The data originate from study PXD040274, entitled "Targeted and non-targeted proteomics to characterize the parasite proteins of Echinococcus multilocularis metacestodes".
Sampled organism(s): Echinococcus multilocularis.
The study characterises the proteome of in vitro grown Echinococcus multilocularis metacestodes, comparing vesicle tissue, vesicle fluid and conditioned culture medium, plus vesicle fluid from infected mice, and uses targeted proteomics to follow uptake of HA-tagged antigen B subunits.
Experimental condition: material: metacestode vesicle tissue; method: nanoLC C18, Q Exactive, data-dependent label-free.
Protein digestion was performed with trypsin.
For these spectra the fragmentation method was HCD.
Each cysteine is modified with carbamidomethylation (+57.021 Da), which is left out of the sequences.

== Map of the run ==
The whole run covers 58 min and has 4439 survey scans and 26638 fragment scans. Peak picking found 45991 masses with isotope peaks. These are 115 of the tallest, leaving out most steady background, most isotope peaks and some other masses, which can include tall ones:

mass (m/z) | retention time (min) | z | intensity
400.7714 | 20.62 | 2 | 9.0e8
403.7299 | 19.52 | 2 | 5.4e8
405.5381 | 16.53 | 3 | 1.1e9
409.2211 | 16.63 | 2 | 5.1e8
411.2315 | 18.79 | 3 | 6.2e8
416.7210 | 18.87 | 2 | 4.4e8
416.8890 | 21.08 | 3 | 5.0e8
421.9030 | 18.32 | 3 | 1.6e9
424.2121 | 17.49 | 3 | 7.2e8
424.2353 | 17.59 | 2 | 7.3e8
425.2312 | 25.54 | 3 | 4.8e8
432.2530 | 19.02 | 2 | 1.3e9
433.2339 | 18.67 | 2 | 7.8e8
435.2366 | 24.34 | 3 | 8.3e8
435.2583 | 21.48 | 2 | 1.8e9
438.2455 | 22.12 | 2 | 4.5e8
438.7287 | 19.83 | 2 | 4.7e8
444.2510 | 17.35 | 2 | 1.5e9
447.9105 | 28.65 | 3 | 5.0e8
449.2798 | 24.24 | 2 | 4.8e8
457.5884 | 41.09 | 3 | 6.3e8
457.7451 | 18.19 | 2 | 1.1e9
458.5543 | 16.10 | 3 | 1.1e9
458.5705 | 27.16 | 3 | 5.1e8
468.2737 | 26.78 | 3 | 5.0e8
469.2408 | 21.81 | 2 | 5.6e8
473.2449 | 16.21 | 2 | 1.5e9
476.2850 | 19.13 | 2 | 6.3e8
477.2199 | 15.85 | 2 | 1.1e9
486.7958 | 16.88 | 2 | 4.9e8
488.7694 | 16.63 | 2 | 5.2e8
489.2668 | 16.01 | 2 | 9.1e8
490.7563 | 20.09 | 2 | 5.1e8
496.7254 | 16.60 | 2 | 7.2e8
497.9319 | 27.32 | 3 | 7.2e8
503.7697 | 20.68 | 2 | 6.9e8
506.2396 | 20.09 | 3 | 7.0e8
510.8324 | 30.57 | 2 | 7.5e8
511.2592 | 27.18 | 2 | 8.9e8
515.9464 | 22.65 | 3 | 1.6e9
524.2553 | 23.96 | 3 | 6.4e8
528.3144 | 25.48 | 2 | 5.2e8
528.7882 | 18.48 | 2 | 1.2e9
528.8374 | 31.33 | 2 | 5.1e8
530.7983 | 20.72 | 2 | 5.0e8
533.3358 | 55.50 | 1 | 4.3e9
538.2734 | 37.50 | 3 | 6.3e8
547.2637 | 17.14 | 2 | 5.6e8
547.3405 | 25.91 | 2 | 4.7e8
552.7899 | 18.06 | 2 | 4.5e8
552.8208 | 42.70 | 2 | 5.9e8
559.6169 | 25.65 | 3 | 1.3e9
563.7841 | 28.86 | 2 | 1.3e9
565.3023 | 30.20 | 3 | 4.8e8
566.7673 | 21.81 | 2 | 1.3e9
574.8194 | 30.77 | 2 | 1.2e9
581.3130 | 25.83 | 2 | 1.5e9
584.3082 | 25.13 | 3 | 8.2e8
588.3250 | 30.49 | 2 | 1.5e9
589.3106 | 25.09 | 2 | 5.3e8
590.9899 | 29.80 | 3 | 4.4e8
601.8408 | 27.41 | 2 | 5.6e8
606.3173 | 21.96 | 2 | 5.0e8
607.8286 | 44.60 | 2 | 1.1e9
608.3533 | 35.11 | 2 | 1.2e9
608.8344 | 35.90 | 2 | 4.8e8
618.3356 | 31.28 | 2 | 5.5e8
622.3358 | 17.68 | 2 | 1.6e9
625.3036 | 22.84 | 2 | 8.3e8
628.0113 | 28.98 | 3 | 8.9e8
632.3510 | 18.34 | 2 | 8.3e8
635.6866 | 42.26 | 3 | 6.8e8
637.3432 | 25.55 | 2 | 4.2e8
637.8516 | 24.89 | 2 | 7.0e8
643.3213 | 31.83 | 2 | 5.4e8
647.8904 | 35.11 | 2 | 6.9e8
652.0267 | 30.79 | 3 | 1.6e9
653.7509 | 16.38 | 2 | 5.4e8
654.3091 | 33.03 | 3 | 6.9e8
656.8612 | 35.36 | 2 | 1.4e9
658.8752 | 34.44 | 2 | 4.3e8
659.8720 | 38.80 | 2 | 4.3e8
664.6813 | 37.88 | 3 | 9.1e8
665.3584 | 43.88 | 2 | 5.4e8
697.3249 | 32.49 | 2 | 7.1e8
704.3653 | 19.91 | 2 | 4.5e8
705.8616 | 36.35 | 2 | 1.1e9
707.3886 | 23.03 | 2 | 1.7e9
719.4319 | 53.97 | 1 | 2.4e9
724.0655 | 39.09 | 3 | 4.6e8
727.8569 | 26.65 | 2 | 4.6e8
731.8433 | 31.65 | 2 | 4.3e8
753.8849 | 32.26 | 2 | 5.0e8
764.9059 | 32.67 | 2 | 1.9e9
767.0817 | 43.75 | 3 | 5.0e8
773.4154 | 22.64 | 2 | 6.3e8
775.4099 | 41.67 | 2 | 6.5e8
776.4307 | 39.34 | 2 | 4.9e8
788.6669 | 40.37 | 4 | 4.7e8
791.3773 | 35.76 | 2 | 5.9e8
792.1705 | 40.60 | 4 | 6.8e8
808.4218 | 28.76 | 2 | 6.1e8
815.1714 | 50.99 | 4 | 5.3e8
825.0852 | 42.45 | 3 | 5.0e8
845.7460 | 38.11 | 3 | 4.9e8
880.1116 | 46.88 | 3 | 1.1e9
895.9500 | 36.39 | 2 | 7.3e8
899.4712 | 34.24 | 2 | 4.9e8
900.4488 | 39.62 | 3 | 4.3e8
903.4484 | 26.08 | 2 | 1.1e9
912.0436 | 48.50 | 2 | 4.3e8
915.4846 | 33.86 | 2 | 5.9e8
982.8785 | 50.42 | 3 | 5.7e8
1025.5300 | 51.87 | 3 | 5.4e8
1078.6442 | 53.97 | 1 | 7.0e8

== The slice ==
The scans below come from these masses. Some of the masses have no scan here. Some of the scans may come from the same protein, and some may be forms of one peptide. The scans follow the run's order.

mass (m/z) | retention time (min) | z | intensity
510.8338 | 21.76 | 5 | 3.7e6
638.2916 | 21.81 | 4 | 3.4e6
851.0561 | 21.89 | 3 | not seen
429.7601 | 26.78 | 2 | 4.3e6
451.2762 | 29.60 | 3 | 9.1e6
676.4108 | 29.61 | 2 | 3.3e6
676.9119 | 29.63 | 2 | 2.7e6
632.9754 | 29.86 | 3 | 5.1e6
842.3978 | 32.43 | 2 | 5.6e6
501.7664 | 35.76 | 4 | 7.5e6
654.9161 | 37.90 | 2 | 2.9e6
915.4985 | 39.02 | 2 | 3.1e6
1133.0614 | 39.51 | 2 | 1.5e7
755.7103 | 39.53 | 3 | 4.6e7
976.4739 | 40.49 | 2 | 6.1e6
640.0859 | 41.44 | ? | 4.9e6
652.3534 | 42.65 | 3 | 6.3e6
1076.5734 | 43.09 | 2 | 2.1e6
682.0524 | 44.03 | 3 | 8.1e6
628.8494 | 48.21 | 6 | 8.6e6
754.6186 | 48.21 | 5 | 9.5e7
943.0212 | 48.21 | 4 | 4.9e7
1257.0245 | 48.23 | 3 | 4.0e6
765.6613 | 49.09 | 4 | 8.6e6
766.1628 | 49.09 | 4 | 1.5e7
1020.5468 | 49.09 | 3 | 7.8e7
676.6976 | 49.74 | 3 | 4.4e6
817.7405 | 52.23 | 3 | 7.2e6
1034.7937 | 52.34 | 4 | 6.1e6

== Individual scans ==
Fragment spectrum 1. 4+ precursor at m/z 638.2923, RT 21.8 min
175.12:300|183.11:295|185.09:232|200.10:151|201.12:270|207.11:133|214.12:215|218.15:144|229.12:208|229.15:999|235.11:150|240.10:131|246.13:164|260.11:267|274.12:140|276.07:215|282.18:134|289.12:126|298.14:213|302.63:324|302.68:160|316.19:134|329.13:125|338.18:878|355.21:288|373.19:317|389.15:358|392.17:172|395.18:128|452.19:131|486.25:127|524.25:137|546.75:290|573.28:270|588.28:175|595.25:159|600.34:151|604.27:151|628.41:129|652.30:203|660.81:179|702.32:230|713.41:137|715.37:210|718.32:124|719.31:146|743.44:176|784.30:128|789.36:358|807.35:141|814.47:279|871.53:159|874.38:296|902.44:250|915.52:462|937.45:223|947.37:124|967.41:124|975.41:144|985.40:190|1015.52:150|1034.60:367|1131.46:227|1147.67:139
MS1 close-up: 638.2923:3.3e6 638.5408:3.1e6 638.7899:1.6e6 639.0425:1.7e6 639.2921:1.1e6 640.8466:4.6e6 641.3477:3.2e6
Identified fragments:
218.15 → y(2)
355.21 → y(3)
486.25 → y(4)
573.28 → y(5)
702.32 → y(6)
874.38 → y(8)
1131.46 → y(10)
975.41 → y(18)^2
229.12 → b(2)
389.15 → b(3)
660.81 → b(12)^2
338.18 → y(3)-NH3
985.40 → y(9)-NH3
719.31 → y(13)-NH3^2
201.12 → a(2)
373.19 → internal CLV
Sequences that fit:
  LDCLVHEATGHSVEQGDESMHAK (very high)

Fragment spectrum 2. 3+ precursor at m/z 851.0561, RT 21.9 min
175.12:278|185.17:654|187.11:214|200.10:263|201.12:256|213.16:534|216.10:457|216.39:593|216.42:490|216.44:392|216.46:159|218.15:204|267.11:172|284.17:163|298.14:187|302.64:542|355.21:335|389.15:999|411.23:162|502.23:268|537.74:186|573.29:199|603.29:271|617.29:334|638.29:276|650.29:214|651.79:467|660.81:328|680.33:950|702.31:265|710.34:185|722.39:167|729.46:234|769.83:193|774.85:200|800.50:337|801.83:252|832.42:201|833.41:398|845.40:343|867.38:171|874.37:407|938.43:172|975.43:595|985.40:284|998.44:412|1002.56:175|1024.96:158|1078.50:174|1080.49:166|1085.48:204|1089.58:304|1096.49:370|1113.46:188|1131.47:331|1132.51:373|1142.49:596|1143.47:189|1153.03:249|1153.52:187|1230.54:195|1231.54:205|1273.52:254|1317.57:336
Identified fragments:
218.15 → y(2)
355.21 → y(3)
573.29 → y(5)
702.31 → y(6)
874.37 → y(8)
1131.47 → y(10)
1230.54 → y(11)
1317.57 → y(12)
975.43 → y(18)^2
1024.96 → y(19)^2
389.15 → b(3)
502.23 → b(4)
938.43 → b(8)
617.29 → b(11)^2
660.81 → b(12)^2
710.34 → b(13)^2
774.85 → b(14)^2
867.38 → b(16)^2
985.40 → y(9)-NH3
1113.46 → y(10)-H2O
650.29 → y(12)-H2O^2
1078.50 → b(10)-H2O
651.79 → b(12)-H2O^2
201.12 → a(2)
1231.54 → y(11) isotope
Sequences that fit:
  LDCLVHEATGHSVEQGDESMHAK selected as M+1 (high)

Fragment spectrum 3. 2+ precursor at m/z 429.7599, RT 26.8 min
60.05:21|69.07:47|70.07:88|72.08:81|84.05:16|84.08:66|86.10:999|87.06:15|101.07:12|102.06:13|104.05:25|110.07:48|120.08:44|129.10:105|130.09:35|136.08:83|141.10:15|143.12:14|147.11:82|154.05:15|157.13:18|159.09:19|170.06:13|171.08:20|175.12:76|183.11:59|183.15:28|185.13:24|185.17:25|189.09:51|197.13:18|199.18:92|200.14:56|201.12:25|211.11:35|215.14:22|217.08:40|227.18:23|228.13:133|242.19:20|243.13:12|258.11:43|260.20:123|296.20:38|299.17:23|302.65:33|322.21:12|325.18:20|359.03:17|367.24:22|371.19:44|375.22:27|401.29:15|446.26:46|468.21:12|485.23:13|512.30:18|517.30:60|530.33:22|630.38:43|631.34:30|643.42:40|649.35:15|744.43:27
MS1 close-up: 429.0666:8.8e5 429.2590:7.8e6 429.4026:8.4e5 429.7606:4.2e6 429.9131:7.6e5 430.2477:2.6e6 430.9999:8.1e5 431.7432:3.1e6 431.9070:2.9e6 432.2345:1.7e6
Identified fragments:
147.11 → y(1)
260.20 → y(2)
375.22 → y(3)
446.26 → y(4)
517.30 → y(5)
630.38 → y(6)
744.43 → y(7)
228.13 → b(2)
129.10 → y(1)-H2O
130.09 → y(1)-NH3
242.19 → y(2)-H2O
211.11 → b(2)-NH3
200.14 → a(2)
157.13 → internal LA-CO
185.13 → internal LA
258.11 → internal AAD
299.17 → internal NLA
371.19 → internal LAAD
84.08 → Imm-K-NH3
86.10 → Imm-L/I
87.06 → Imm-N
Sequences that fit:
  INLAADLK selected as M+1 (very high)

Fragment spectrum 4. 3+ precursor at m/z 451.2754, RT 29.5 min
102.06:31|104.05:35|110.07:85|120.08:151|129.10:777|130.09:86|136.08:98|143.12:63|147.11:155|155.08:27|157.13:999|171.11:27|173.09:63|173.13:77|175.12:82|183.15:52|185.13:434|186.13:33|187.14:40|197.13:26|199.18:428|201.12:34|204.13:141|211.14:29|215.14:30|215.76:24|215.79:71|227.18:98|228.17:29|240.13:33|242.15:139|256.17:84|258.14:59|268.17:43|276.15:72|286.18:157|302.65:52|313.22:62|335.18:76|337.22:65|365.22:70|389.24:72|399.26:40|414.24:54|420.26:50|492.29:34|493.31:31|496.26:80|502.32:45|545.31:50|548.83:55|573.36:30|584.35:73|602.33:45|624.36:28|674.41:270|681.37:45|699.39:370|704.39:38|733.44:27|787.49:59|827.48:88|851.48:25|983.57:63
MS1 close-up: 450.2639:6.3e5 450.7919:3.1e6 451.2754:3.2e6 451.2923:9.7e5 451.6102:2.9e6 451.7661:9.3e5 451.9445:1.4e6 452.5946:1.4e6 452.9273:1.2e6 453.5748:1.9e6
Identified fragments:
147.11 → y(1)
204.13 → y(2)
335.18 → y(3)
545.31 → y(5)
602.33 → y(6)
699.39 → y(7)
827.48 → y(8)
414.24 → y(8)^2
983.57 → y(10)
492.29 → y(10)^2
548.83 → y(11)^2
584.35 → y(12)^2
185.13 → b(2)
256.17 → b(3)
129.10 → y(1)-H2O
130.09 → y(1)-NH3
186.13 → y(2)-H2O
157.13 → a(2)
228.17 → a(3)
143.12 → internal LG-CO
155.08 → internal PG
171.11 → internal LG
183.15 → internal PL-CO
211.14 → internal PL
242.15 → internal ALG
268.17 → internal GPL
365.22 → internal PGPL
496.26 → internal PGPLM
104.05 → Imm-M
Sequences that fit:
  AIALGVKPGPLMGK (very high)

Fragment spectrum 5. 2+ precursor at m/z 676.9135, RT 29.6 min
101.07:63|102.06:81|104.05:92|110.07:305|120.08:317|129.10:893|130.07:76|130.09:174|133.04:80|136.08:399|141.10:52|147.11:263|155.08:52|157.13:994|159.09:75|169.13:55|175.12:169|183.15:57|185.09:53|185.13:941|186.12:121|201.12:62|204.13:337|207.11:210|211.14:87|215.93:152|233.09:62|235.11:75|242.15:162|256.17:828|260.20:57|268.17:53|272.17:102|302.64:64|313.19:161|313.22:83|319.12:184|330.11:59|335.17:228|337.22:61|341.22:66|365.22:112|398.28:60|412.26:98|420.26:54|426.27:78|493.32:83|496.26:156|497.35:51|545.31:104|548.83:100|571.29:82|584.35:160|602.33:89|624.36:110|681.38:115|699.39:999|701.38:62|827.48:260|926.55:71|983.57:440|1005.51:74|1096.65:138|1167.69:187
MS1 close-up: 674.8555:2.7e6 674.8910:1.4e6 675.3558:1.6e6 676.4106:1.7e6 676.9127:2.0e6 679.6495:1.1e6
Identified fragments:
147.11 → y(1)
204.13 → y(2)
335.17 → y(3)
545.31 → y(5)
602.33 → y(6)
699.39 → y(7)
827.48 → y(8)
926.55 → y(9)
983.57 → y(10)
1096.65 → y(11)
548.83 → y(11)^2
1167.69 → y(12)
584.35 → y(12)^2
185.13 → b(2)
256.17 → b(3)
426.27 → b(5)
129.10 → y(1)-H2O
130.09 → y(1)-NH3
186.12 → y(2)-H2O
157.13 → a(2)
398.28 → a(5)
155.08 → internal PG
183.15 → internal PL-CO
211.14 → internal PL
242.15 → internal ALG
268.17 → internal GPL
341.22 → internal ALGV
365.22 → internal PGPL
496.26 → internal PGPLM
104.05 → Imm-M
Sequences that fit:
  AIALGVKPGPLMGK selected as M+1 (very high)

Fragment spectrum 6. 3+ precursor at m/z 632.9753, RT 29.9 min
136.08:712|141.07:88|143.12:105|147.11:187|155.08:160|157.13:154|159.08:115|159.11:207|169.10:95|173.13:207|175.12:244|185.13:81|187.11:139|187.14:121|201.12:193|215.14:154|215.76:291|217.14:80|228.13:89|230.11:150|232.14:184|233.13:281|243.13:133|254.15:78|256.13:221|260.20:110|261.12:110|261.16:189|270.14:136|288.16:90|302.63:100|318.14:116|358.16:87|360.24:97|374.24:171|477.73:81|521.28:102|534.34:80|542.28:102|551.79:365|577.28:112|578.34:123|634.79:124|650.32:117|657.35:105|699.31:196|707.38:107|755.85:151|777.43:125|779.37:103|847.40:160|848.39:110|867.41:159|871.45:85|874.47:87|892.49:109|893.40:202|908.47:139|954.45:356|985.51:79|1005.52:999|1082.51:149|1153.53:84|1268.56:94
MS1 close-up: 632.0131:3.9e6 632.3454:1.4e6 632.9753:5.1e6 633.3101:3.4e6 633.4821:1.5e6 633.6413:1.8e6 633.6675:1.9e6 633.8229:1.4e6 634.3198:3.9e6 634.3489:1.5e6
Identified fragments:
175.12 → y(1)
232.14 → y(2)
360.24 → y(3)
578.34 → y(5)
707.38 → y(6)
867.41 → y(7)
954.45 → y(8)
477.73 → y(8)^2
1082.51 → y(9)
1153.53 → y(10)
577.28 → y(10)^2
1268.56 → y(11)
634.79 → y(11)^2
699.31 → y(12)^2
755.85 → y(13)^2
187.11 → b(2)
847.40 → y(15)-NH3^2
169.10 → b(2)-H2O
256.13 → b(3)-H2O
159.11 → a(2)
270.14 → internal SSL-H2O
288.16 → internal SSL
358.16 → internal LED
Sequences that fit:
  VSSLLEDAQSCEAFKGR (very high)
Another precursor seems to contribute: VLAHLAETGINEEQFAR [z=3] - y(4) 521.28, b(5) 534.34, y(6) 779.37, b(9) 892.49

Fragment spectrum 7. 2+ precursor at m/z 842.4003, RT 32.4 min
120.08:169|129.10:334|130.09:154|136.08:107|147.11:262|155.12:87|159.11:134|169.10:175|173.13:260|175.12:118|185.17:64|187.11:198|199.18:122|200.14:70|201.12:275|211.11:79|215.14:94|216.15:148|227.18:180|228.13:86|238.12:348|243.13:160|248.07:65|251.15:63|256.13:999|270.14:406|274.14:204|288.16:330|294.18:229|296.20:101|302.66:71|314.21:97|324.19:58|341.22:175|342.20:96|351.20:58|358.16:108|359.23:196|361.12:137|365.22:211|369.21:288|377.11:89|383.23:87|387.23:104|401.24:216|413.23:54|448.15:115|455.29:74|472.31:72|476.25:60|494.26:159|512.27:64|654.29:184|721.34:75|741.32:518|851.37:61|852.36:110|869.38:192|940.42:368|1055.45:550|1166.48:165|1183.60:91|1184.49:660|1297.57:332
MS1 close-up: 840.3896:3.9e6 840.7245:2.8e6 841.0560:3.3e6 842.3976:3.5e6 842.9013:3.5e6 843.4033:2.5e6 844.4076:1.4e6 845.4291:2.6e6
Compared with scan 6, this peptide measures about 213.12 Da lighter. Shared peaks include that scan's b(2). Moved by the same mass: scan 6's y(3) to 147.11 (y(1) here), y(5) to 365.22 (y(3) here), y(6) to 494.26 (y(4) here), y(7) to 654.29 (y(5) here), y(8) to 741.32 (y(6) here).
Identified fragments:
147.11 → y(1)
294.18 → y(2)
365.22 → y(3)
494.26 → y(4)
654.29 → y(5)
741.32 → y(6)
869.38 → y(7)
940.42 → y(8)
1055.45 → y(9)
1184.49 → y(10)
1297.57 → y(11)
187.11 → b(2)
274.14 → b(3)
387.23 → b(4)
129.10 → y(1)-H2O
130.09 → y(1)-NH3
476.25 → y(4)-H2O
851.37 → y(7)-H2O
852.36 → y(7)-NH3
1166.48 → y(10)-H2O
169.10 → b(2)-H2O
256.13 → b(3)-H2O
369.21 → b(4)-H2O
159.11 → a(2)
359.23 → a(4)
173.13 → internal SL-CO
199.18 → internal LL-CO
201.12 → internal SL
215.14 → internal LE-CO
227.18 → internal LL
243.13 → internal LE
248.07 → internal SC
270.14 → internal SSL-H2O
288.16 → internal SSL
296.20 → internal SLL-H2O
314.21 → internal SLL
358.16 → internal LED
361.12 → internal CEA
377.11 → internal SCE
401.24 → internal SSLL
448.15 → internal SCEA
120.08 → Imm-F
Sequences that fit:
  VSSLLEDAQSCEAFK (very high)

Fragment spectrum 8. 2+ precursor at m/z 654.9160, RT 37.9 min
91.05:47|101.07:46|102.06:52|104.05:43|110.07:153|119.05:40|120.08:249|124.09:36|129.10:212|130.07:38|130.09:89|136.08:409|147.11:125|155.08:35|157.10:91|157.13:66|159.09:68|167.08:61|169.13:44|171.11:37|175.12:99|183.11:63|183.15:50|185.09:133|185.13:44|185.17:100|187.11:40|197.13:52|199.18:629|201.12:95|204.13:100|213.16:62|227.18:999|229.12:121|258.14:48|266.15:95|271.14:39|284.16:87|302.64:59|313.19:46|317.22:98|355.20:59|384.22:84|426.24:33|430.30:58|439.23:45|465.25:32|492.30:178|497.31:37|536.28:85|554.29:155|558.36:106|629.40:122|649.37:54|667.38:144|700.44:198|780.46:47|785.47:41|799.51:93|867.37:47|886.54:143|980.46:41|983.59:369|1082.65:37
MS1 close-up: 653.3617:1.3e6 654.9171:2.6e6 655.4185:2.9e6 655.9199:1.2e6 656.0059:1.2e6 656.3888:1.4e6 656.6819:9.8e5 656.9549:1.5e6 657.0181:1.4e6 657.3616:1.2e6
Identified fragments:
147.11 → y(1)
204.13 → y(2)
317.22 → y(3)
430.30 → y(4)
558.36 → y(6)
629.40 → y(7)
700.44 → y(8)
799.51 → y(9)
886.54 → y(10)
983.59 → y(11)
492.30 → y(11)^2
1082.65 → y(12)
227.18 → b(2)
129.10 → y(1)-H2O
130.09 → y(1)-NH3
187.11 → y(2)-NH3
199.18 → a(2)
157.10 → internal PS-CO
157.13 → internal AI-CO
167.08 → internal PS-H2O
169.13 → internal VP-CO
171.11 → internal VA
185.09 → internal PS
185.13 → internal AI
185.17 → internal LV-CO
197.13 → internal VP
213.16 → internal LV
258.14 → internal SVA
266.15 → internal VPS-H2O
271.14 → internal AAGA
284.16 → internal VPS
313.19 → internal AGAI
355.20 → internal PSVA
426.24 → internal PSVAA
Sequences that fit:
  ILVPSVAAGAIIGK (very high)

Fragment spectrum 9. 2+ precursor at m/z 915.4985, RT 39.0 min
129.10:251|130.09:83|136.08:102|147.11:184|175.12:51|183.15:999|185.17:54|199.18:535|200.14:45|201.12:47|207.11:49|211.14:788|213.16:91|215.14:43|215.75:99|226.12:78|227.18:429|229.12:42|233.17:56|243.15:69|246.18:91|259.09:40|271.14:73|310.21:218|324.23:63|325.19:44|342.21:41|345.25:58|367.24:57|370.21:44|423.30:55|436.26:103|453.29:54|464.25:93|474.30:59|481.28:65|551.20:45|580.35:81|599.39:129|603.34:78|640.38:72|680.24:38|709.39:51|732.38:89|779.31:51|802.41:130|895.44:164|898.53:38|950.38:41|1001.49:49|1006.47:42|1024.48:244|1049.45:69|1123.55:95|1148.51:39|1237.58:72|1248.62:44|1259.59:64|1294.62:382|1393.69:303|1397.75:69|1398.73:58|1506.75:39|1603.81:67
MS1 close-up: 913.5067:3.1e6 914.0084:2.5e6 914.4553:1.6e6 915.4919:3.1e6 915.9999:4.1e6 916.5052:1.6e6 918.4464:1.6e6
Identified fragments:
147.11 → y(1)
246.18 → y(2)
345.25 → y(3)
474.30 → y(4)
603.34 → y(5)
732.38 → y(6)
895.44 → y(7)
1024.48 → y(8)
1123.55 → y(9)
1237.58 → y(10)
1294.62 → y(11)
1393.69 → y(12)
1506.75 → y(13)
1603.81 → y(14)
802.41 → y(14)^2
227.18 → b(2)
324.23 → b(3)
129.10 → y(1)-H2O
130.09 → y(1)-NH3
1006.47 → y(8)-H2O
199.18 → a(2)
183.15 → internal IP-CO
185.17 → internal IV-CO
201.12 → internal VE-CO
211.14 → internal IP
213.16 → internal IV
229.12 → internal VE
259.09 → internal EE
271.14 → internal VGN
310.21 → internal PIV
367.24 → internal PIVG
370.21 → internal VGNV
423.30 → internal IPIV
481.28 → internal PIVGN
551.20 → internal EYEE
580.35 → internal PIVGNV
136.08 → Imm-Y
Sequences that fit:
  IIPIVGNVEYEEEVVK (very high)

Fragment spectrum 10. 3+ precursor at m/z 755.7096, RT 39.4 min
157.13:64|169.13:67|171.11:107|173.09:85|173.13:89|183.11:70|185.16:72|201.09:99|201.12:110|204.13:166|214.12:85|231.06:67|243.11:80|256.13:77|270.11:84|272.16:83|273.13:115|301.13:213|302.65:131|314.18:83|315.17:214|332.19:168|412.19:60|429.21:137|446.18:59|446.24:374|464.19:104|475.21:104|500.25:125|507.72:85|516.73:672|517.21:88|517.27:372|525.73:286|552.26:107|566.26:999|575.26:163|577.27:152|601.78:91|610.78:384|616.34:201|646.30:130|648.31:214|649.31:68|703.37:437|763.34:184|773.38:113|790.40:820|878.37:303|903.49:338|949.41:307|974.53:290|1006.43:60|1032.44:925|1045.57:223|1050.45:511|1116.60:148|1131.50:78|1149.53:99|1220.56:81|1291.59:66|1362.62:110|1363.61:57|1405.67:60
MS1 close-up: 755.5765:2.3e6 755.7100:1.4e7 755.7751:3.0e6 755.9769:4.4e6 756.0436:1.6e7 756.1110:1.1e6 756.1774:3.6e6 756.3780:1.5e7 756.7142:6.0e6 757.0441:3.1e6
Identified fragments:
204.13 → y(2)
332.19 → y(3)
446.24 → y(4)
517.27 → y(5)
616.34 → y(6)
703.37 → y(7)
790.40 → y(8)
903.49 → y(9)
974.53 → y(10)
1045.57 → y(11)
1116.60 → y(12)
301.13 → b(2)
464.19 → b(3)
577.27 → b(4)
648.31 → b(5)
763.34 → b(6)
878.37 → b(7)
949.41 → b(8)
475.21 → b(8)^2
1050.45 → b(9)
525.73 → b(9)^2
1149.53 → b(10)
575.26 → b(10)^2
1220.56 → b(11)
610.78 → b(11)^2
1291.59 → b(12)
646.30 → b(12)^2
1362.62 → b(13)
314.18 → y(3)-H2O
315.17 → y(3)-NH3
429.21 → y(4)-NH3
500.25 → y(5)-NH3
773.38 → y(8)-NH3
446.18 → b(3)-H2O
1032.44 → b(9)-H2O
516.73 → b(9)-H2O^2
1131.50 → b(10)-H2O
566.26 → b(10)-H2O^2
601.78 → b(11)-H2O^2
273.13 → a(2)
171.11 → internal VA
173.09 → internal AT
173.13 → internal TV-CO
183.11 → internal TV-H2O
201.12 → internal TV
214.12 → internal AAA
231.06 → internal DD
243.11 → internal NQ
272.16 → internal ATV
Sequences that fit:
  HYYLADDATVAAAISSVANQGK (very high)

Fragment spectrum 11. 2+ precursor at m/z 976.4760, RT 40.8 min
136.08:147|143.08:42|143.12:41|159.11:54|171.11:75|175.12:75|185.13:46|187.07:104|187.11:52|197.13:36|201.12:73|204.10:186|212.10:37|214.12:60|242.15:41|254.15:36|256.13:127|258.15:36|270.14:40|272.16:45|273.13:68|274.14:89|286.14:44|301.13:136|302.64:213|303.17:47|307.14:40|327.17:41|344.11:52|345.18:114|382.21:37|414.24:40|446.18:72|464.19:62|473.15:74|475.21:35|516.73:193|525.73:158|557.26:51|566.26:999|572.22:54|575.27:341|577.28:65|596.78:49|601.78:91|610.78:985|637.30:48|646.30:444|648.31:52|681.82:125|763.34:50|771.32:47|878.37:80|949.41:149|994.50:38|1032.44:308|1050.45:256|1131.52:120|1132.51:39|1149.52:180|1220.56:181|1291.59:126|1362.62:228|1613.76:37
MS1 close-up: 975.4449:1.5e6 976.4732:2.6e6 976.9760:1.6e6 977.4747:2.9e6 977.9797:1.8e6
Against scan 10, this peptide measures about 313.17 Da lighter. The peaks in common include that scan's b(9)^2, b(10), b(10)^2, b(11), b(11)^2, b(12), b(12)^2 and b(13). Shifted by that mass: that scan's y(5) to 204.10 (y(2) here), y(6) to 303.17 (y(3) here).
Identified fragments:
204.10 → y(2)
303.17 → y(3)
301.13 → b(2)
464.19 → b(3)
577.28 → b(4)
648.31 → b(5)
763.34 → b(6)
878.37 → b(7)
949.41 → b(8)
1050.45 → b(9)
525.73 → b(9)^2
1149.52 → b(10)
575.27 → b(10)^2
1220.56 → b(11)
610.78 → b(11)^2
1291.59 → b(12)
646.30 → b(12)^2
1362.62 → b(13)
681.82 → b(13)^2
187.07 → y(2)-NH3
286.14 → y(3)-NH3
446.18 → b(3)-H2O
1032.44 → b(9)-H2O
516.73 → b(9)-H2O^2
1131.52 → b(10)-H2O
566.26 → b(10)-H2O^2
601.78 → b(11)-H2O^2
637.30 → b(12)-H2O^2
273.13 → a(2)
143.08 → internal AA
143.12 → internal VA-CO
159.11 → internal SV-CO
171.11 → internal VA
185.13 → internal LA
187.11 → internal SV
201.12 → internal TV
214.12 → internal AAA
242.15 → internal VAA
254.15 → internal ATV-H2O
256.13 → internal SSV-H2O
258.15 → internal SVA
272.16 → internal ATV
274.14 → internal SSV
345.18 → internal SSVA
136.08 → Imm-Y
Sequences that fit:
  HYYLADDATVAAAISSVAN (very high)

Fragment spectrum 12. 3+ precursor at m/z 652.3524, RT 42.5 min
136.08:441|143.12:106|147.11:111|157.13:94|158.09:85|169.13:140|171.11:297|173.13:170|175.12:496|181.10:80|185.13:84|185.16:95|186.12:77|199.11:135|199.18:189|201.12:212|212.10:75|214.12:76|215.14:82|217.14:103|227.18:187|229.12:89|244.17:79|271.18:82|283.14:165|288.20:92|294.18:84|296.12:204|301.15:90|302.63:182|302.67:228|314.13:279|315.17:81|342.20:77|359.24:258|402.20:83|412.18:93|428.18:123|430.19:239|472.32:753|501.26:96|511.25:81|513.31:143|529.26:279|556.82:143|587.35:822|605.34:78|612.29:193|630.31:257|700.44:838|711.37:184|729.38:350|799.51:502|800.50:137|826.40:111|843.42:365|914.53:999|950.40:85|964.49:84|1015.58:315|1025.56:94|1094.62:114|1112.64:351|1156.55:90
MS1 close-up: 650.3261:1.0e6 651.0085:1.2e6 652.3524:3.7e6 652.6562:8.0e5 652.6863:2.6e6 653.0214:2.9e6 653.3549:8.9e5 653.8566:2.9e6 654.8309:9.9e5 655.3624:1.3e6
Identified fragments:
175.12 → y(1)
288.20 → y(2)
359.24 → y(3)
472.32 → y(4)
587.35 → y(5)
294.18 → y(5)^2
700.44 → y(6)
799.51 → y(7)
914.53 → y(8)
1015.58 → y(9)
1112.64 → y(10)
556.82 → y(10)^2
301.15 → b(3)
430.19 → b(4)
529.26 → b(5)
630.31 → b(6)
729.38 → b(7)
843.42 → b(8)
1156.55 → b(11)
158.09 → y(1)-NH3
271.18 → y(2)-NH3
342.20 → y(6)-NH3^2
1094.62 → y(10)-H2O
283.14 → b(3)-H2O
412.18 → b(4)-H2O
511.25 → b(5)-H2O
612.29 → b(6)-H2O
711.37 → b(7)-H2O
826.40 → b(8)-NH3
402.20 → a(4)
501.26 → a(5)
157.13 → internal IA-CO
171.11 → internal PT-CO
173.13 → internal VT-CO
181.10 → internal PT-H2O
185.13 → internal IA
186.12 → internal GK
199.11 → internal PT
201.12 → internal VT
212.10 → internal NP
214.12 → internal VN
229.12 → internal EV
296.12 → internal PTD-H2O
314.13 → internal PTD
315.17 → internal GKE
428.18 → internal NPTD
Sequences that fit:
  DGKEVTVNPTDVLDIALR (very high)

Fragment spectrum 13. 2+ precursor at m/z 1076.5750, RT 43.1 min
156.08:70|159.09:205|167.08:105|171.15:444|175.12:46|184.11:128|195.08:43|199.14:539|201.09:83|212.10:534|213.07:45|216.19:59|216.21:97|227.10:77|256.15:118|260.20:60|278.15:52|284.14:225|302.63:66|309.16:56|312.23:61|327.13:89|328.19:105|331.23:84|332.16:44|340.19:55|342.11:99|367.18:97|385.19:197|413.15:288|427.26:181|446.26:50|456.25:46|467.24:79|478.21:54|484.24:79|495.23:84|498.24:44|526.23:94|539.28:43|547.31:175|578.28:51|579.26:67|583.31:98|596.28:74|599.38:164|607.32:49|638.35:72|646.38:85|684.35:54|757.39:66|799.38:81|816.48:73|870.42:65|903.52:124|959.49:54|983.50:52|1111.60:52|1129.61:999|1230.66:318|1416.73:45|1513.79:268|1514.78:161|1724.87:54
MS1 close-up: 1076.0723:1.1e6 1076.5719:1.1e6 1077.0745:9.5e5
Identified fragments:
260.20 → y(2)
331.23 → y(3)
446.26 → y(4)
547.31 → y(5)
646.38 → y(6)
816.48 → y(8)
903.52 → y(9)
1129.61 → y(11)
1230.66 → y(12)
1416.73 → y(13)
1513.79 → y(14)
757.39 → y(14)^2
199.14 → b(2)
312.23 → b(3)
427.26 → b(4)
638.35 → b(6)
1111.60 → y(11)-H2O
607.32 → y(12)-NH3^2
171.15 → a(2)
184.11 → internal PN-CO
212.10 → internal PN
227.10 → internal PE
284.14 → internal PW
309.16 → internal PNP
327.13 → internal DPN
328.19 → internal VLD
367.18 → internal PWT-H2O
385.19 → internal PWT
484.24 → internal PESGL
495.23 → internal PNPW
583.31 → internal PESGLV
596.28 → internal PNPWT
159.09 → Imm-W
Sequences that fit:
  VVLDPNPWTPESGLVTDALK selected as M+1 (very high)

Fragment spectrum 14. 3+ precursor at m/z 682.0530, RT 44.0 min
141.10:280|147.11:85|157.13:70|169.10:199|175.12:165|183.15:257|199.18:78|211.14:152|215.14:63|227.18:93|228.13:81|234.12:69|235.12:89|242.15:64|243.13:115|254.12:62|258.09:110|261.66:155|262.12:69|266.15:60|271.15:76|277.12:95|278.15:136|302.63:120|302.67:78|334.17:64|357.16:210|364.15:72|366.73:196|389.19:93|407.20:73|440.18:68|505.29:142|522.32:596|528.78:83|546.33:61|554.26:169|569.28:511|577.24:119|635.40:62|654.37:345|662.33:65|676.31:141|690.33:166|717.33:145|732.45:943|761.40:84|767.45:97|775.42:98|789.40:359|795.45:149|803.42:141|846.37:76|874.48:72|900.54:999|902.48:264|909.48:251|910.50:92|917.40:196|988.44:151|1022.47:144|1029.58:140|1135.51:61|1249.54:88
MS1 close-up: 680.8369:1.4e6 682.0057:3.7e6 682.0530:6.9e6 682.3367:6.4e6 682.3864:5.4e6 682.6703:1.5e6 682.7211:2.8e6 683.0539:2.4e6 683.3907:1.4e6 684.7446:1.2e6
Identified fragments:
175.12 → y(1)
522.32 → y(4)
261.66 → y(4)^2
635.40 → y(5)
732.45 → y(6)
366.73 → y(6)^2
900.54 → y(8)
1029.58 → y(9)
357.16 → b(3)
676.31 → b(6)
789.40 → b(7)
902.48 → b(8)
505.29 → y(4)-NH3
761.40 → a(7)
874.48 → a(8)
141.10 → internal PA-CO
169.10 → internal PA
183.15 → internal PL-CO
199.18 → internal LL-CO
211.14 → internal PL
215.14 → internal LE-CO
227.18 → internal LL
235.12 → internal PH
243.13 → internal LE
258.09 → internal PC
266.15 → internal PAP
334.17 → internal GYL
577.24 → internal PCVGY
690.33 → internal PCVGYL
Sequences that fit:
  VPCVGYLLLEPAPLPHLR (very high)
Another precursor seems to contribute: NRPSNIINFAAEYFEMK [z=3] - y(1) 147.11, b(2) 271.15, y(2) 278.15, y(3) 407.20, y(4) 554.26, b(5) 569.28, y(5) 717.33, b(7) 795.45, y(6) 846.37, b(8) 909.48, y(7) 917.40, y(8) 988.44, y(9) 1135.51

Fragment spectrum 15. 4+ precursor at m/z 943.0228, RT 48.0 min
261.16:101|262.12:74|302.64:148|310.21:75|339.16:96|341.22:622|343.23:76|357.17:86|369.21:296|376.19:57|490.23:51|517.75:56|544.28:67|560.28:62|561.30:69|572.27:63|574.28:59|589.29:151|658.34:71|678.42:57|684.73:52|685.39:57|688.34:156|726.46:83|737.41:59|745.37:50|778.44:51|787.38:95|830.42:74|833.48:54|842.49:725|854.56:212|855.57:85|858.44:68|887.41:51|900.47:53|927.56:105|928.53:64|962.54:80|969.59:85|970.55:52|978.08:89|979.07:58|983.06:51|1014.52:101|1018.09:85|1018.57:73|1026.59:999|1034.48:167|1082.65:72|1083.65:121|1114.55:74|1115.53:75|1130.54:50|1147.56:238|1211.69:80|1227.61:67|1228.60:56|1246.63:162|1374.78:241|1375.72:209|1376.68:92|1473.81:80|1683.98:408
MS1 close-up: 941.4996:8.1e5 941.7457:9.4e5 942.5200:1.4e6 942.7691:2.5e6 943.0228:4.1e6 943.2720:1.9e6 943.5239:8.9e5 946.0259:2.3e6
Identified fragments:
343.23 → y(3)
726.46 → y(6)
854.56 → y(7)
969.59 → y(8)
1082.65 → y(9)
1374.78 → y(11)
1683.98 → y(14)
842.49 → y(14)^2
927.56 → y(16)^2
978.08 → y(17)^2
1026.59 → y(18)^2
684.73 → y(18)^3
261.16 → b(2)
376.19 → b(3)
490.23 → b(4)
589.29 → b(5)
1034.48 → b(9)
517.75 → b(9)^2
1147.56 → b(10)
574.28 → b(10)^2
1246.63 → b(11)
688.34 → b(12)^2
858.44 → b(15)^2
833.48 → y(14)-H2O^2
1018.09 → y(18)-NH3^2
572.27 → b(5)-NH3
1130.54 → b(10)-NH3
1228.60 → b(11)-H2O
561.30 → a(5)
310.21 → internal PLV
339.16 → internal ELN-H2O
341.22 → internal LNI
357.17 → internal ELN
369.21 → internal IPTG
1083.65 → y(9) isotope
Sequences that fit:
  FLDNVSDKDIVELNIPTGIPLVYELDKNLRPVK selected as M+2 (high)

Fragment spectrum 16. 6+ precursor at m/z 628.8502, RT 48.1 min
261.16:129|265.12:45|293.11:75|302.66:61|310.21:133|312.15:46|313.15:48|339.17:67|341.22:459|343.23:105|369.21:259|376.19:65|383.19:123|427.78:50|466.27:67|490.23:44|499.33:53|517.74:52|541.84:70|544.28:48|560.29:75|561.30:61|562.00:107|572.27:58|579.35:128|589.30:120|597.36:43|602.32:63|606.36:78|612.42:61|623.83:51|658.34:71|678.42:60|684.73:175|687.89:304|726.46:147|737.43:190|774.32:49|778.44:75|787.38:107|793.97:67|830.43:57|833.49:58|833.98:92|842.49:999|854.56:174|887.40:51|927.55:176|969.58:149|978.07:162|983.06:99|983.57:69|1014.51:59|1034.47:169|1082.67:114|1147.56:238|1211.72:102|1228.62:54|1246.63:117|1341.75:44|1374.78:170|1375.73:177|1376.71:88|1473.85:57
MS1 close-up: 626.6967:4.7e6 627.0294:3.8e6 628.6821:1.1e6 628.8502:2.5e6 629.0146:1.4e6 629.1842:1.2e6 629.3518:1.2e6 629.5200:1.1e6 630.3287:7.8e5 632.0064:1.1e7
Identified fragments:
343.23 → y(3)
499.33 → y(4)
612.42 → y(5)
726.46 → y(6)
854.56 → y(7)
427.78 → y(7)^2
969.58 → y(8)
1082.67 → y(9)
541.84 → y(9)^2
1211.72 → y(10)
606.36 → y(10)^2
1374.78 → y(11)
687.89 → y(11)^2
1473.85 → y(12)
737.43 → y(12)^2
793.97 → y(13)^2
842.49 → y(14)^2
562.00 → y(14)^3
927.55 → y(16)^2
978.07 → y(17)^2
684.73 → y(18)^3
261.16 → b(2)
376.19 → b(3)
490.23 → b(4)
589.30 → b(5)
1034.47 → b(9)
517.74 → b(9)^2
1147.56 → b(10)
1246.63 → b(11)
623.83 → b(11)^2
597.36 → y(10)-H2O^2
833.49 → y(14)-H2O^2
833.98 → y(14)-NH3^2
572.27 → b(5)-NH3
774.32 → b(7)-NH3
1228.62 → b(11)-H2O
561.30 → a(5)
265.12 → internal YE-CO
293.11 → internal YE
310.21 → internal PLV
341.22 → internal LNI
369.21 → internal IPTG
466.27 → internal PTGIP
579.35 → internal PTGIPL
602.32 → internal PLVYE
Sequences that fit:
  FLDNVSDKDIVELNIPTGIPLVYELDKNLRPVK selected as M+1 (high)
  FLDNVSDKDIVELN[Deamidated]IPTGIPLVYELDKNLRPVK (very low)

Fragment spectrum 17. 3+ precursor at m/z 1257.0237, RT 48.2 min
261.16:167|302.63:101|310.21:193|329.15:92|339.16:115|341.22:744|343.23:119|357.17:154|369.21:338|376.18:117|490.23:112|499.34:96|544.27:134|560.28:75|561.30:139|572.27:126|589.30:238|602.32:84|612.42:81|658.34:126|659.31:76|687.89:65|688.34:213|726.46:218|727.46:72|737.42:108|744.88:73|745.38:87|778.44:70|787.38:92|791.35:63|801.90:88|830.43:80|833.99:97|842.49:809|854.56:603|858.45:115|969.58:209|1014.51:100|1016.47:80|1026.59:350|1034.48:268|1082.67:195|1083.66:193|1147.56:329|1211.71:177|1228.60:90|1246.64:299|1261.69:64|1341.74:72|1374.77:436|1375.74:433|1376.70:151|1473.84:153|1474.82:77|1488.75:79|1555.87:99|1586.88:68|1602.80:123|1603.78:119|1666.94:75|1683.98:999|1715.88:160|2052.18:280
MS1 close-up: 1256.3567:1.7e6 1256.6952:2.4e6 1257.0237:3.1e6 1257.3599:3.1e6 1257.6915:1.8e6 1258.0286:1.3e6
Identified fragments:
343.23 → y(3)
499.34 → y(4)
612.42 → y(5)
726.46 → y(6)
854.56 → y(7)
969.58 → y(8)
1082.67 → y(9)
1211.71 → y(10)
1374.77 → y(11)
687.89 → y(11)^2
1473.84 → y(12)
737.42 → y(12)^2
1683.98 → y(14)
842.49 → y(14)^2
2052.18 → y(18)
1026.59 → y(18)^2
261.16 → b(2)
376.18 → b(3)
490.23 → b(4)
589.30 → b(5)
791.35 → b(7)
1034.48 → b(9)
1147.56 → b(10)
1246.64 → b(11)
688.34 → b(12)^2
1488.75 → b(13)
744.88 → b(13)^2
1602.80 → b(14)
801.90 → b(14)^2
1715.88 → b(15)
858.45 → b(15)^2
1666.94 → y(14)-NH3
833.99 → y(14)-NH3^2
572.27 → b(5)-NH3
659.31 → b(6)-NH3
1016.47 → b(9)-H2O
561.30 → a(5)
310.21 → internal PLV
329.15 → internal DNV
339.16 → internal ELN-H2O
341.22 → internal LNI
357.17 → internal ELN
369.21 → internal IPTG
602.32 → internal PLVYE
745.38 → b(13)^2 isotope
Sequences that fit:
  FLDNVSDKDIVELNIPTGIPLVYELDKNLRPVK selected as M+2 (very high)

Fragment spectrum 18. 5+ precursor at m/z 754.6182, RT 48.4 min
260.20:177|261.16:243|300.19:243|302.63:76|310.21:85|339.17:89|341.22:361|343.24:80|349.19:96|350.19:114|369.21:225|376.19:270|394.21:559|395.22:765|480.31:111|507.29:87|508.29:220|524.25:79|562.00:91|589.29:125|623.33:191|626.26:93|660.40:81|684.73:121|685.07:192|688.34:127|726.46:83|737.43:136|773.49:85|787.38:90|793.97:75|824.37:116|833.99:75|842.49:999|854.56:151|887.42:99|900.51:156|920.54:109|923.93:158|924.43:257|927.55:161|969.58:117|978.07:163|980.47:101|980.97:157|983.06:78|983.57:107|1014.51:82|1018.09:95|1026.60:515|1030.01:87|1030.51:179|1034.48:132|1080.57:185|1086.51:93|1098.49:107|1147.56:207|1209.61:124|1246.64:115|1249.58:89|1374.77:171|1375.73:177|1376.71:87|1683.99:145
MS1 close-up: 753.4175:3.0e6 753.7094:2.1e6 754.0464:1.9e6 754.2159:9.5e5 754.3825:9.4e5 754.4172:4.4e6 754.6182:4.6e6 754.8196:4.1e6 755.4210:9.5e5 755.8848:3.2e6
Identified fragments:
343.24 → y(3)
726.46 → y(6)
854.56 → y(7)
969.58 → y(8)
1374.77 → y(11)
737.43 → y(12)^2
793.97 → y(13)^2
1683.99 → y(14)
842.49 → y(14)^2
562.00 → y(14)^3
927.55 → y(16)^2
978.07 → y(17)^2
1026.60 → y(18)^2
684.73 → y(18)^3
261.16 → b(2)
376.19 → b(3)
589.29 → b(5)
1034.48 → b(9)
1147.56 → b(10)
1246.64 → b(11)
688.34 → b(12)^2
833.99 → y(14)-NH3^2
1018.09 → y(18)-NH3^2
310.21 → internal PLV
341.22 → internal LNI
369.21 → internal IPTG
685.07 → y(18)^3 isotope
Sequences that fit:
  FLDNVSDKDIVELNIPTGIPLVYELDKNLRPVK selected as M+2 (moderate)
  FLDNVSDKDIVELN[Deamidated]IPTGIPLVYELDKNLRPVK selected as M+1 (very low)

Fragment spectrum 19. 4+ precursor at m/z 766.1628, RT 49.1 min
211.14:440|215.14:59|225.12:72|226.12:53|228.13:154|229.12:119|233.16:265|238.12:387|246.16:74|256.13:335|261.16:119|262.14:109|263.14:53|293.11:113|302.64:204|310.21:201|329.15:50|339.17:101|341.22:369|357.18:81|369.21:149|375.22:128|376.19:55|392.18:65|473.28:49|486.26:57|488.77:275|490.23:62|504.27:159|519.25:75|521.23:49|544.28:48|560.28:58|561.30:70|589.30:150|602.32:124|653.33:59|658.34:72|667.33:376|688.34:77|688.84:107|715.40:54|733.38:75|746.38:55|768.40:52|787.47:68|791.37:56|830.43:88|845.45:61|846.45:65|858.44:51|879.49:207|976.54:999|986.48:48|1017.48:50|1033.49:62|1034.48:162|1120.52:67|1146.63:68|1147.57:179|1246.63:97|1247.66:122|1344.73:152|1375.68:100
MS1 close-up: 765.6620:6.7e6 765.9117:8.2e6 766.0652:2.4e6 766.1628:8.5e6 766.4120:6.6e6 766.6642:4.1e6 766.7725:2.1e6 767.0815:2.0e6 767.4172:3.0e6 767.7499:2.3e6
Identified fragments:
262.14 → y(2)
375.22 → y(3)
504.27 → y(4)
667.33 → y(5)
879.49 → y(7)
976.54 → y(8)
488.77 → y(8)^2
1146.63 → y(10)
1344.73 → y(12)
261.16 → b(2)
376.19 → b(3)
490.23 → b(4)
589.30 → b(5)
1034.48 → b(9)
1147.57 → b(10)
1246.63 → b(11)
1375.68 → b(12)
688.34 → b(12)^2
858.44 → b(15)^2
486.26 → y(4)-H2O
233.16 → a(2)
561.30 → a(5)
211.14 → internal IP
228.13 → internal LN
229.12 → internal LD
238.12 → internal PTG-H2O
256.13 → internal PTG
263.14 → internal VY
293.11 → internal YE
310.21 → internal PLV
329.15 → internal DNV
339.17 → internal ELN-H2O
341.22 → internal LNI
357.18 → internal ELN
369.21 → internal IPTG
392.18 → internal VYE
473.28 → internal PLVY
521.23 → internal YELD
602.32 → internal PLVYE
715.40 → internal PLVYEL
688.84 → b(12)^2 isotope
Sequences that fit:
  FLDNVSDKDIVELNIPTGIPLVYELDK selected as M+2 (very high)

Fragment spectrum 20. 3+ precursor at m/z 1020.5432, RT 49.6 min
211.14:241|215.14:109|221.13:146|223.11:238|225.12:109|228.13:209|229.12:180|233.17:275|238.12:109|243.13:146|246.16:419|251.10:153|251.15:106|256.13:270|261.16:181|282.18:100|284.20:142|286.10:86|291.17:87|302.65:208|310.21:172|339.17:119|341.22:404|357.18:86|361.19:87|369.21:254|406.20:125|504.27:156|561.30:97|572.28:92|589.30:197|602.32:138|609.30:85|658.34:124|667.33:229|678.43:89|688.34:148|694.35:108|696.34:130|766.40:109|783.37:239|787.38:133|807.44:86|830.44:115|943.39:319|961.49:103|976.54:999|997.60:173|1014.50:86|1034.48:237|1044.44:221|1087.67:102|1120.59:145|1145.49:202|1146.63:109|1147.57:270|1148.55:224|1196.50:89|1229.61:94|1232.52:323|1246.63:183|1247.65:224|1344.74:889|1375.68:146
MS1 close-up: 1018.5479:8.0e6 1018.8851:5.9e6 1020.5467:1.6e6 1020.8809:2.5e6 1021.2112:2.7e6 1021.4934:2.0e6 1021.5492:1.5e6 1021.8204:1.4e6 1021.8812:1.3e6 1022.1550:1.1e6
Identified fragments:
504.27 → y(4)
667.33 → y(5)
766.40 → y(6)
976.54 → y(8)
1146.63 → y(10)
1344.74 → y(12)
261.16 → b(2)
589.30 → b(5)
1034.48 → b(9)
1147.57 → b(10)
1246.63 → b(11)
1375.68 → b(12)
688.34 → b(12)^2
572.28 → b(5)-NH3
1229.61 → b(11)-NH3
233.17 → a(2)
238.12 → internal PTG-H2O
256.13 → internal PTG
310.21 → internal PLV
339.17 → internal ELN-H2O
341.22 → internal LNI
357.18 → internal ELN
369.21 → internal IPTG
406.20 → internal YEL
602.32 → internal PLVYE
Sequences that fit:
  FLDNVSDKDIVELNIPTGIPLVYELDK (high)

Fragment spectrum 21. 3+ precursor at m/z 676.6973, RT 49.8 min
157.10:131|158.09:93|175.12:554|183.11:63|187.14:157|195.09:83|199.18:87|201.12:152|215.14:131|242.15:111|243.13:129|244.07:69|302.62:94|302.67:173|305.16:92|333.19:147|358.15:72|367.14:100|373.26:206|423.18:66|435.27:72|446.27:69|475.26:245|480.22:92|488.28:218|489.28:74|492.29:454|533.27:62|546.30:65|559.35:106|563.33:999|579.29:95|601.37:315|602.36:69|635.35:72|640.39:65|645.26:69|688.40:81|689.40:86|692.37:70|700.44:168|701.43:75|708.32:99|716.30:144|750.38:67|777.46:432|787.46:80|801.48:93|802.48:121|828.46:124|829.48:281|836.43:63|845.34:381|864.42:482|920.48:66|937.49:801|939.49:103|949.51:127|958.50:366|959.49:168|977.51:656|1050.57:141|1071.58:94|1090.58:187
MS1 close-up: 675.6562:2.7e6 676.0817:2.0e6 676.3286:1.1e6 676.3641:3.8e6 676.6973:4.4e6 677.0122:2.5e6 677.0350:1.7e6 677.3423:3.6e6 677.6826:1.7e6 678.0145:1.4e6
Identified fragments:
175.12 → y(1)
435.27 → y(3)
492.29 → y(4)
563.33 → y(5)
777.46 → y(7)
937.49 → y(8)
1050.57 → y(9)
157.10 → b(2)
635.35 → b(6)
750.38 → b(7)
864.42 → b(8)
977.51 → b(9)
1090.58 → b(10)
158.09 → y(1)-NH3
305.16 → y(2)-NH3
475.26 → y(4)-NH3
546.30 → y(5)-NH3
959.49 → b(9)-H2O
836.43 → a(8)
949.51 → a(9)
187.14 → internal TI-CO
215.14 → internal TI
242.15 → internal IAG
243.13 → internal EI
367.14 → internal HDN
480.22 → internal HDNI
Sequences that fit:
  GVEIVHDNIICTIAGLFR selected as M+1 (very high)

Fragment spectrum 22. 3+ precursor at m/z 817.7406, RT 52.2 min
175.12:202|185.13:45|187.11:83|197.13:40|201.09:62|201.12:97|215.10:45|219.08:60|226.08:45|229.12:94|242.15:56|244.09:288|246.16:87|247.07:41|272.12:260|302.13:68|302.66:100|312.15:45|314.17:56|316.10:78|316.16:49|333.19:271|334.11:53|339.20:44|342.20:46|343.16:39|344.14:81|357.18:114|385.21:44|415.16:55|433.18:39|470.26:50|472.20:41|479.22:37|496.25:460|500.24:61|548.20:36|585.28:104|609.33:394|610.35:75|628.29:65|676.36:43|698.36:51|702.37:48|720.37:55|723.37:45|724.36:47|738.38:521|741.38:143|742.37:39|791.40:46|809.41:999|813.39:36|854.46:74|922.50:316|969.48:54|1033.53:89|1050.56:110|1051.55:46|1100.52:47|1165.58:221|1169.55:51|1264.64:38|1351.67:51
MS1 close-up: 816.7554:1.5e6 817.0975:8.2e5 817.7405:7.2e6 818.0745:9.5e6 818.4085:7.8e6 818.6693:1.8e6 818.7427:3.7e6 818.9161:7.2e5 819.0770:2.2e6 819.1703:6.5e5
Identified fragments:
175.12 → y(1)
246.16 → y(2)
333.19 → y(3)
496.25 → y(4)
609.33 → y(5)
738.38 → y(6)
809.41 → y(7)
922.50 → y(8)
1050.56 → y(9)
1165.58 → y(10)
1264.64 → y(11)
272.12 → b(3)
385.21 → b(4)
500.24 → b(5)
628.29 → b(6)
741.38 → b(7)
854.46 → b(8)
316.16 → y(3)-NH3
479.22 → y(4)-NH3
720.37 → y(6)-H2O
791.40 → y(7)-H2O
1033.53 → y(9)-NH3
723.37 → b(7)-H2O
724.36 → b(7)-NH3
1169.55 → b(11)-H2O
185.13 → internal LA
187.11 → internal SV
201.09 → internal AE
201.12 → internal DL-CO
215.10 → internal VD
219.08 → internal MS
229.12 → internal DL
242.15 → internal QL
244.09 → internal DQ
247.07 → internal DM
302.13 → internal SVD
316.10 → internal DMS-H2O
334.11 → internal DMS
342.20 → internal LLD
343.16 → internal VDQ
344.14 → internal DLD
357.18 → internal LDQ
433.18 → internal DMSV
470.26 → internal LDQL
472.20 → internal DLDQ
Sequences that fit:
  GVDLDQLLDMSVDQLAELYSAR (very high)

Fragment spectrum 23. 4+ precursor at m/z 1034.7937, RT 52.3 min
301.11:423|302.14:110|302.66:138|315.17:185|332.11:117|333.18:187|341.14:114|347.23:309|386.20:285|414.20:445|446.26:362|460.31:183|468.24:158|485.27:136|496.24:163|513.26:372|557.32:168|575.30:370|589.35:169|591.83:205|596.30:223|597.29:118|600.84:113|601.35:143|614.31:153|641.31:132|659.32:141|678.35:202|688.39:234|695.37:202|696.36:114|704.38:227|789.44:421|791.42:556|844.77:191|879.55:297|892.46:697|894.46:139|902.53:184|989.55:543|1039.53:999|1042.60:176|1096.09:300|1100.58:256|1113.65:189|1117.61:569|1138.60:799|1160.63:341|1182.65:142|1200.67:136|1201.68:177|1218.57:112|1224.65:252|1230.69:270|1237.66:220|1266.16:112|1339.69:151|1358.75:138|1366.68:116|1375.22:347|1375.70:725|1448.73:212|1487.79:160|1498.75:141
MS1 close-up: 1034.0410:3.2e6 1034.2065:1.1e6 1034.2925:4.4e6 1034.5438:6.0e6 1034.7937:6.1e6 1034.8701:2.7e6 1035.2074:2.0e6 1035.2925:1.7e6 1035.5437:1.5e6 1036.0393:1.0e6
Identified fragments:
347.23 → y(3)
460.31 → y(4)
589.35 → y(5)
704.38 → y(6)
791.42 → y(7)
892.46 → y(8)
1039.53 → y(9)
1138.60 → y(10)
1237.66 → y(11)
879.55 → b(8)
1042.60 → b(9)
1113.65 → b(10)
557.32 → b(10)^2
1200.67 → b(11)
600.84 → b(11)^2
1096.09 → b(21)^2
1160.63 → b(22)^2
1224.65 → b(23)^2
1339.69 → b(25)^2
1375.22 → b(26)^2
1448.73 → b(27)^2
1182.65 → b(11)-H2O
591.83 → b(11)-H2O^2
1266.16 → b(24)-H2O^2
1366.68 → b(26)-NH3^2
332.11 → internal SDE
601.35 → b(11)^2 isotope
1201.68 → b(11) isotope
Sequences that fit:
  INRPIATLYASLGDDAIVHGLEQTEAFVVFTSDELLSK selected as M+3 (high)

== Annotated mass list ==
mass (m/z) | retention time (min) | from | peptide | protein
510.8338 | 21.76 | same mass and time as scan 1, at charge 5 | LDCLVHEATGHSVEQGDESMHAK | Zinc phosphodiesterase elac protein 1 (A0A087VZW8)
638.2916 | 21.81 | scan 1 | LDCLVHEATGHSVEQGDESMHAK | Zinc phosphodiesterase elac protein 1 (A0A087VZW8)
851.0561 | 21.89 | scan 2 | LDCLVHEATGHSVEQGDESMHAK selected as M+1 | Zinc phosphodiesterase elac protein 1 (A0A087VZW8)
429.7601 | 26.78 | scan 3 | INLAADLK selected as M+1 | Zinc phosphodiesterase elac protein 1 (A0A087VZW8)
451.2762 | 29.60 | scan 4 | AIALGVKPGPLMGK | Zinc phosphodiesterase elac protein 1 (A0A087VZW8)
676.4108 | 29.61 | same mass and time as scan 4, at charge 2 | AIALGVKPGPLMGK | Zinc phosphodiesterase elac protein 1 (A0A087VZW8)
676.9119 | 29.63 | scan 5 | AIALGVKPGPLMGK selected as M+1 | Zinc phosphodiesterase elac protein 1 (A0A087VZW8)
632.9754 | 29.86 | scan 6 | VSSLLEDAQSCEAFKGR | Zinc phosphodiesterase elac protein 1 (A0A087VZW8)
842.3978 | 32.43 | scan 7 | VSSLLEDAQSCEAFK | Zinc phosphodiesterase elac protein 1 (A0A087VZW8)
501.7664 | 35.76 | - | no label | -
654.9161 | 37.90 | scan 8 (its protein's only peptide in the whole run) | ILVPSVAAGAIIGK | RNA binding protein Nova 1 (A0A068Y7R3) (rests on one peptide)
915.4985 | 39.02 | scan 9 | IIPIVGNVEYEEEVVK | Zinc phosphodiesterase elac protein 1 (A0A087VZW8)
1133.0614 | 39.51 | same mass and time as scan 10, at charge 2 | HYYLADDATVAAAISSVANQGK | phosphoglycerate mutase (2,3-diphosphoglycerate-dependent) (A0A068YDW9)
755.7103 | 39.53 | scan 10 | HYYLADDATVAAAISSVANQGK | phosphoglycerate mutase (2,3-diphosphoglycerate-dependent) (A0A068YDW9)
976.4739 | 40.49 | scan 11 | HYYLADDATVAAAISSVAN | phosphoglycerate mutase (2,3-diphosphoglycerate-dependent) (A0A068YDW9)
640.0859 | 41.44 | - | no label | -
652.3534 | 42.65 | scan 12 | DGKEVTVNPTDVLDIALR | Zinc phosphodiesterase elac protein 1 (A0A087VZW8)
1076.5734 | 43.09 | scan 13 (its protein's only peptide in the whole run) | VVLDPNPWTPESGLVTDALK selected as M+1 | long-chain-fatty-acid--CoA ligase (A0A068XW80) (rests on one peptide)
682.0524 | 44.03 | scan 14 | VPCVGYLLLEPAPLPHLR | Zinc phosphodiesterase elac protein 1 (A0A087VZW8)
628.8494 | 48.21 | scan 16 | FLDNVSDKDIVELNIPTGIPLVYELDKNLRPVK selected as M+1 | phosphoglycerate mutase (2,3-diphosphoglycerate-dependent) (A0A068YDW9)
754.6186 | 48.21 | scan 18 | FLDNVSDKDIVELNIPTGIPLVYELDKNLRPVK selected as M+2 (uncertain) | phosphoglycerate mutase (2,3-diphosphoglycerate-dependent) (A0A068YDW9)
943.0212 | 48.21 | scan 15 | FLDNVSDKDIVELNIPTGIPLVYELDKNLRPVK selected as M+2 | phosphoglycerate mutase (2,3-diphosphoglycerate-dependent) (A0A068YDW9)
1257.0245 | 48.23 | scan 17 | FLDNVSDKDIVELNIPTGIPLVYELDKNLRPVK selected as M+2 | phosphoglycerate mutase (2,3-diphosphoglycerate-dependent) (A0A068YDW9)
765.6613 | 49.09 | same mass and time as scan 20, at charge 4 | FLDNVSDKDIVELNIPTGIPLVYELDK | phosphoglycerate mutase (2,3-diphosphoglycerate-dependent) (A0A068YDW9)
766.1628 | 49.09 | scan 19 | FLDNVSDKDIVELNIPTGIPLVYELDK selected as M+2 | phosphoglycerate mutase (2,3-diphosphoglycerate-dependent) (A0A068YDW9)
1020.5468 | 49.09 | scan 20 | FLDNVSDKDIVELNIPTGIPLVYELDK | phosphoglycerate mutase (2,3-diphosphoglycerate-dependent) (A0A068YDW9)
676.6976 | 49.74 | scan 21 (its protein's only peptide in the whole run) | GVEIVHDNIICTIAGLFR selected as M+1 | long-chain-fatty-acid--CoA ligase (A0A068XW80) (rests on one peptide)
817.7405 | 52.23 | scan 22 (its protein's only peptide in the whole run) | GVDLDQLLDMSVDQLAELYSAR | 40S ribosomal protein S15 (A0A068YFL5) (rests on one peptide)
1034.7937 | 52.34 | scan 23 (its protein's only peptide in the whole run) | INRPIATLYASLGDDAIVHGLEQTEAFVVFTSDELLSK selected as M+3 | long-chain-fatty-acid--CoA ligase (A0A068XW80) (rests on one peptide)

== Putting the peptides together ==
- Scans 1, 2, 3, 4, 5, 6, 7, 9, 12 and 14: 8 peptides of Zinc phosphodiesterase elac protein 1 (EmuJ_000149350, A0A087VZW8). These scans cover residues 130-147, 151-164, 176-193, 240-262 and 310-350 of its 361 residues.
- Scans 10, 11, 15, 16, 17, 18, 19 and 20: 4 peptides of phosphoglycerate mutase (2,3-diphosphoglycerate-dependent) (EmuJ_000799500, A0A068YDW9). These scans cover residues 195-249 of its 297 residues.
- Scans 13, 21 and 23: 3 peptides of long-chain-fatty-acid--CoA ligase (EmuJ_000376500, A0A068XW80). These scans cover residues 199-236, 349-366 and 758-777 of its 797 residues.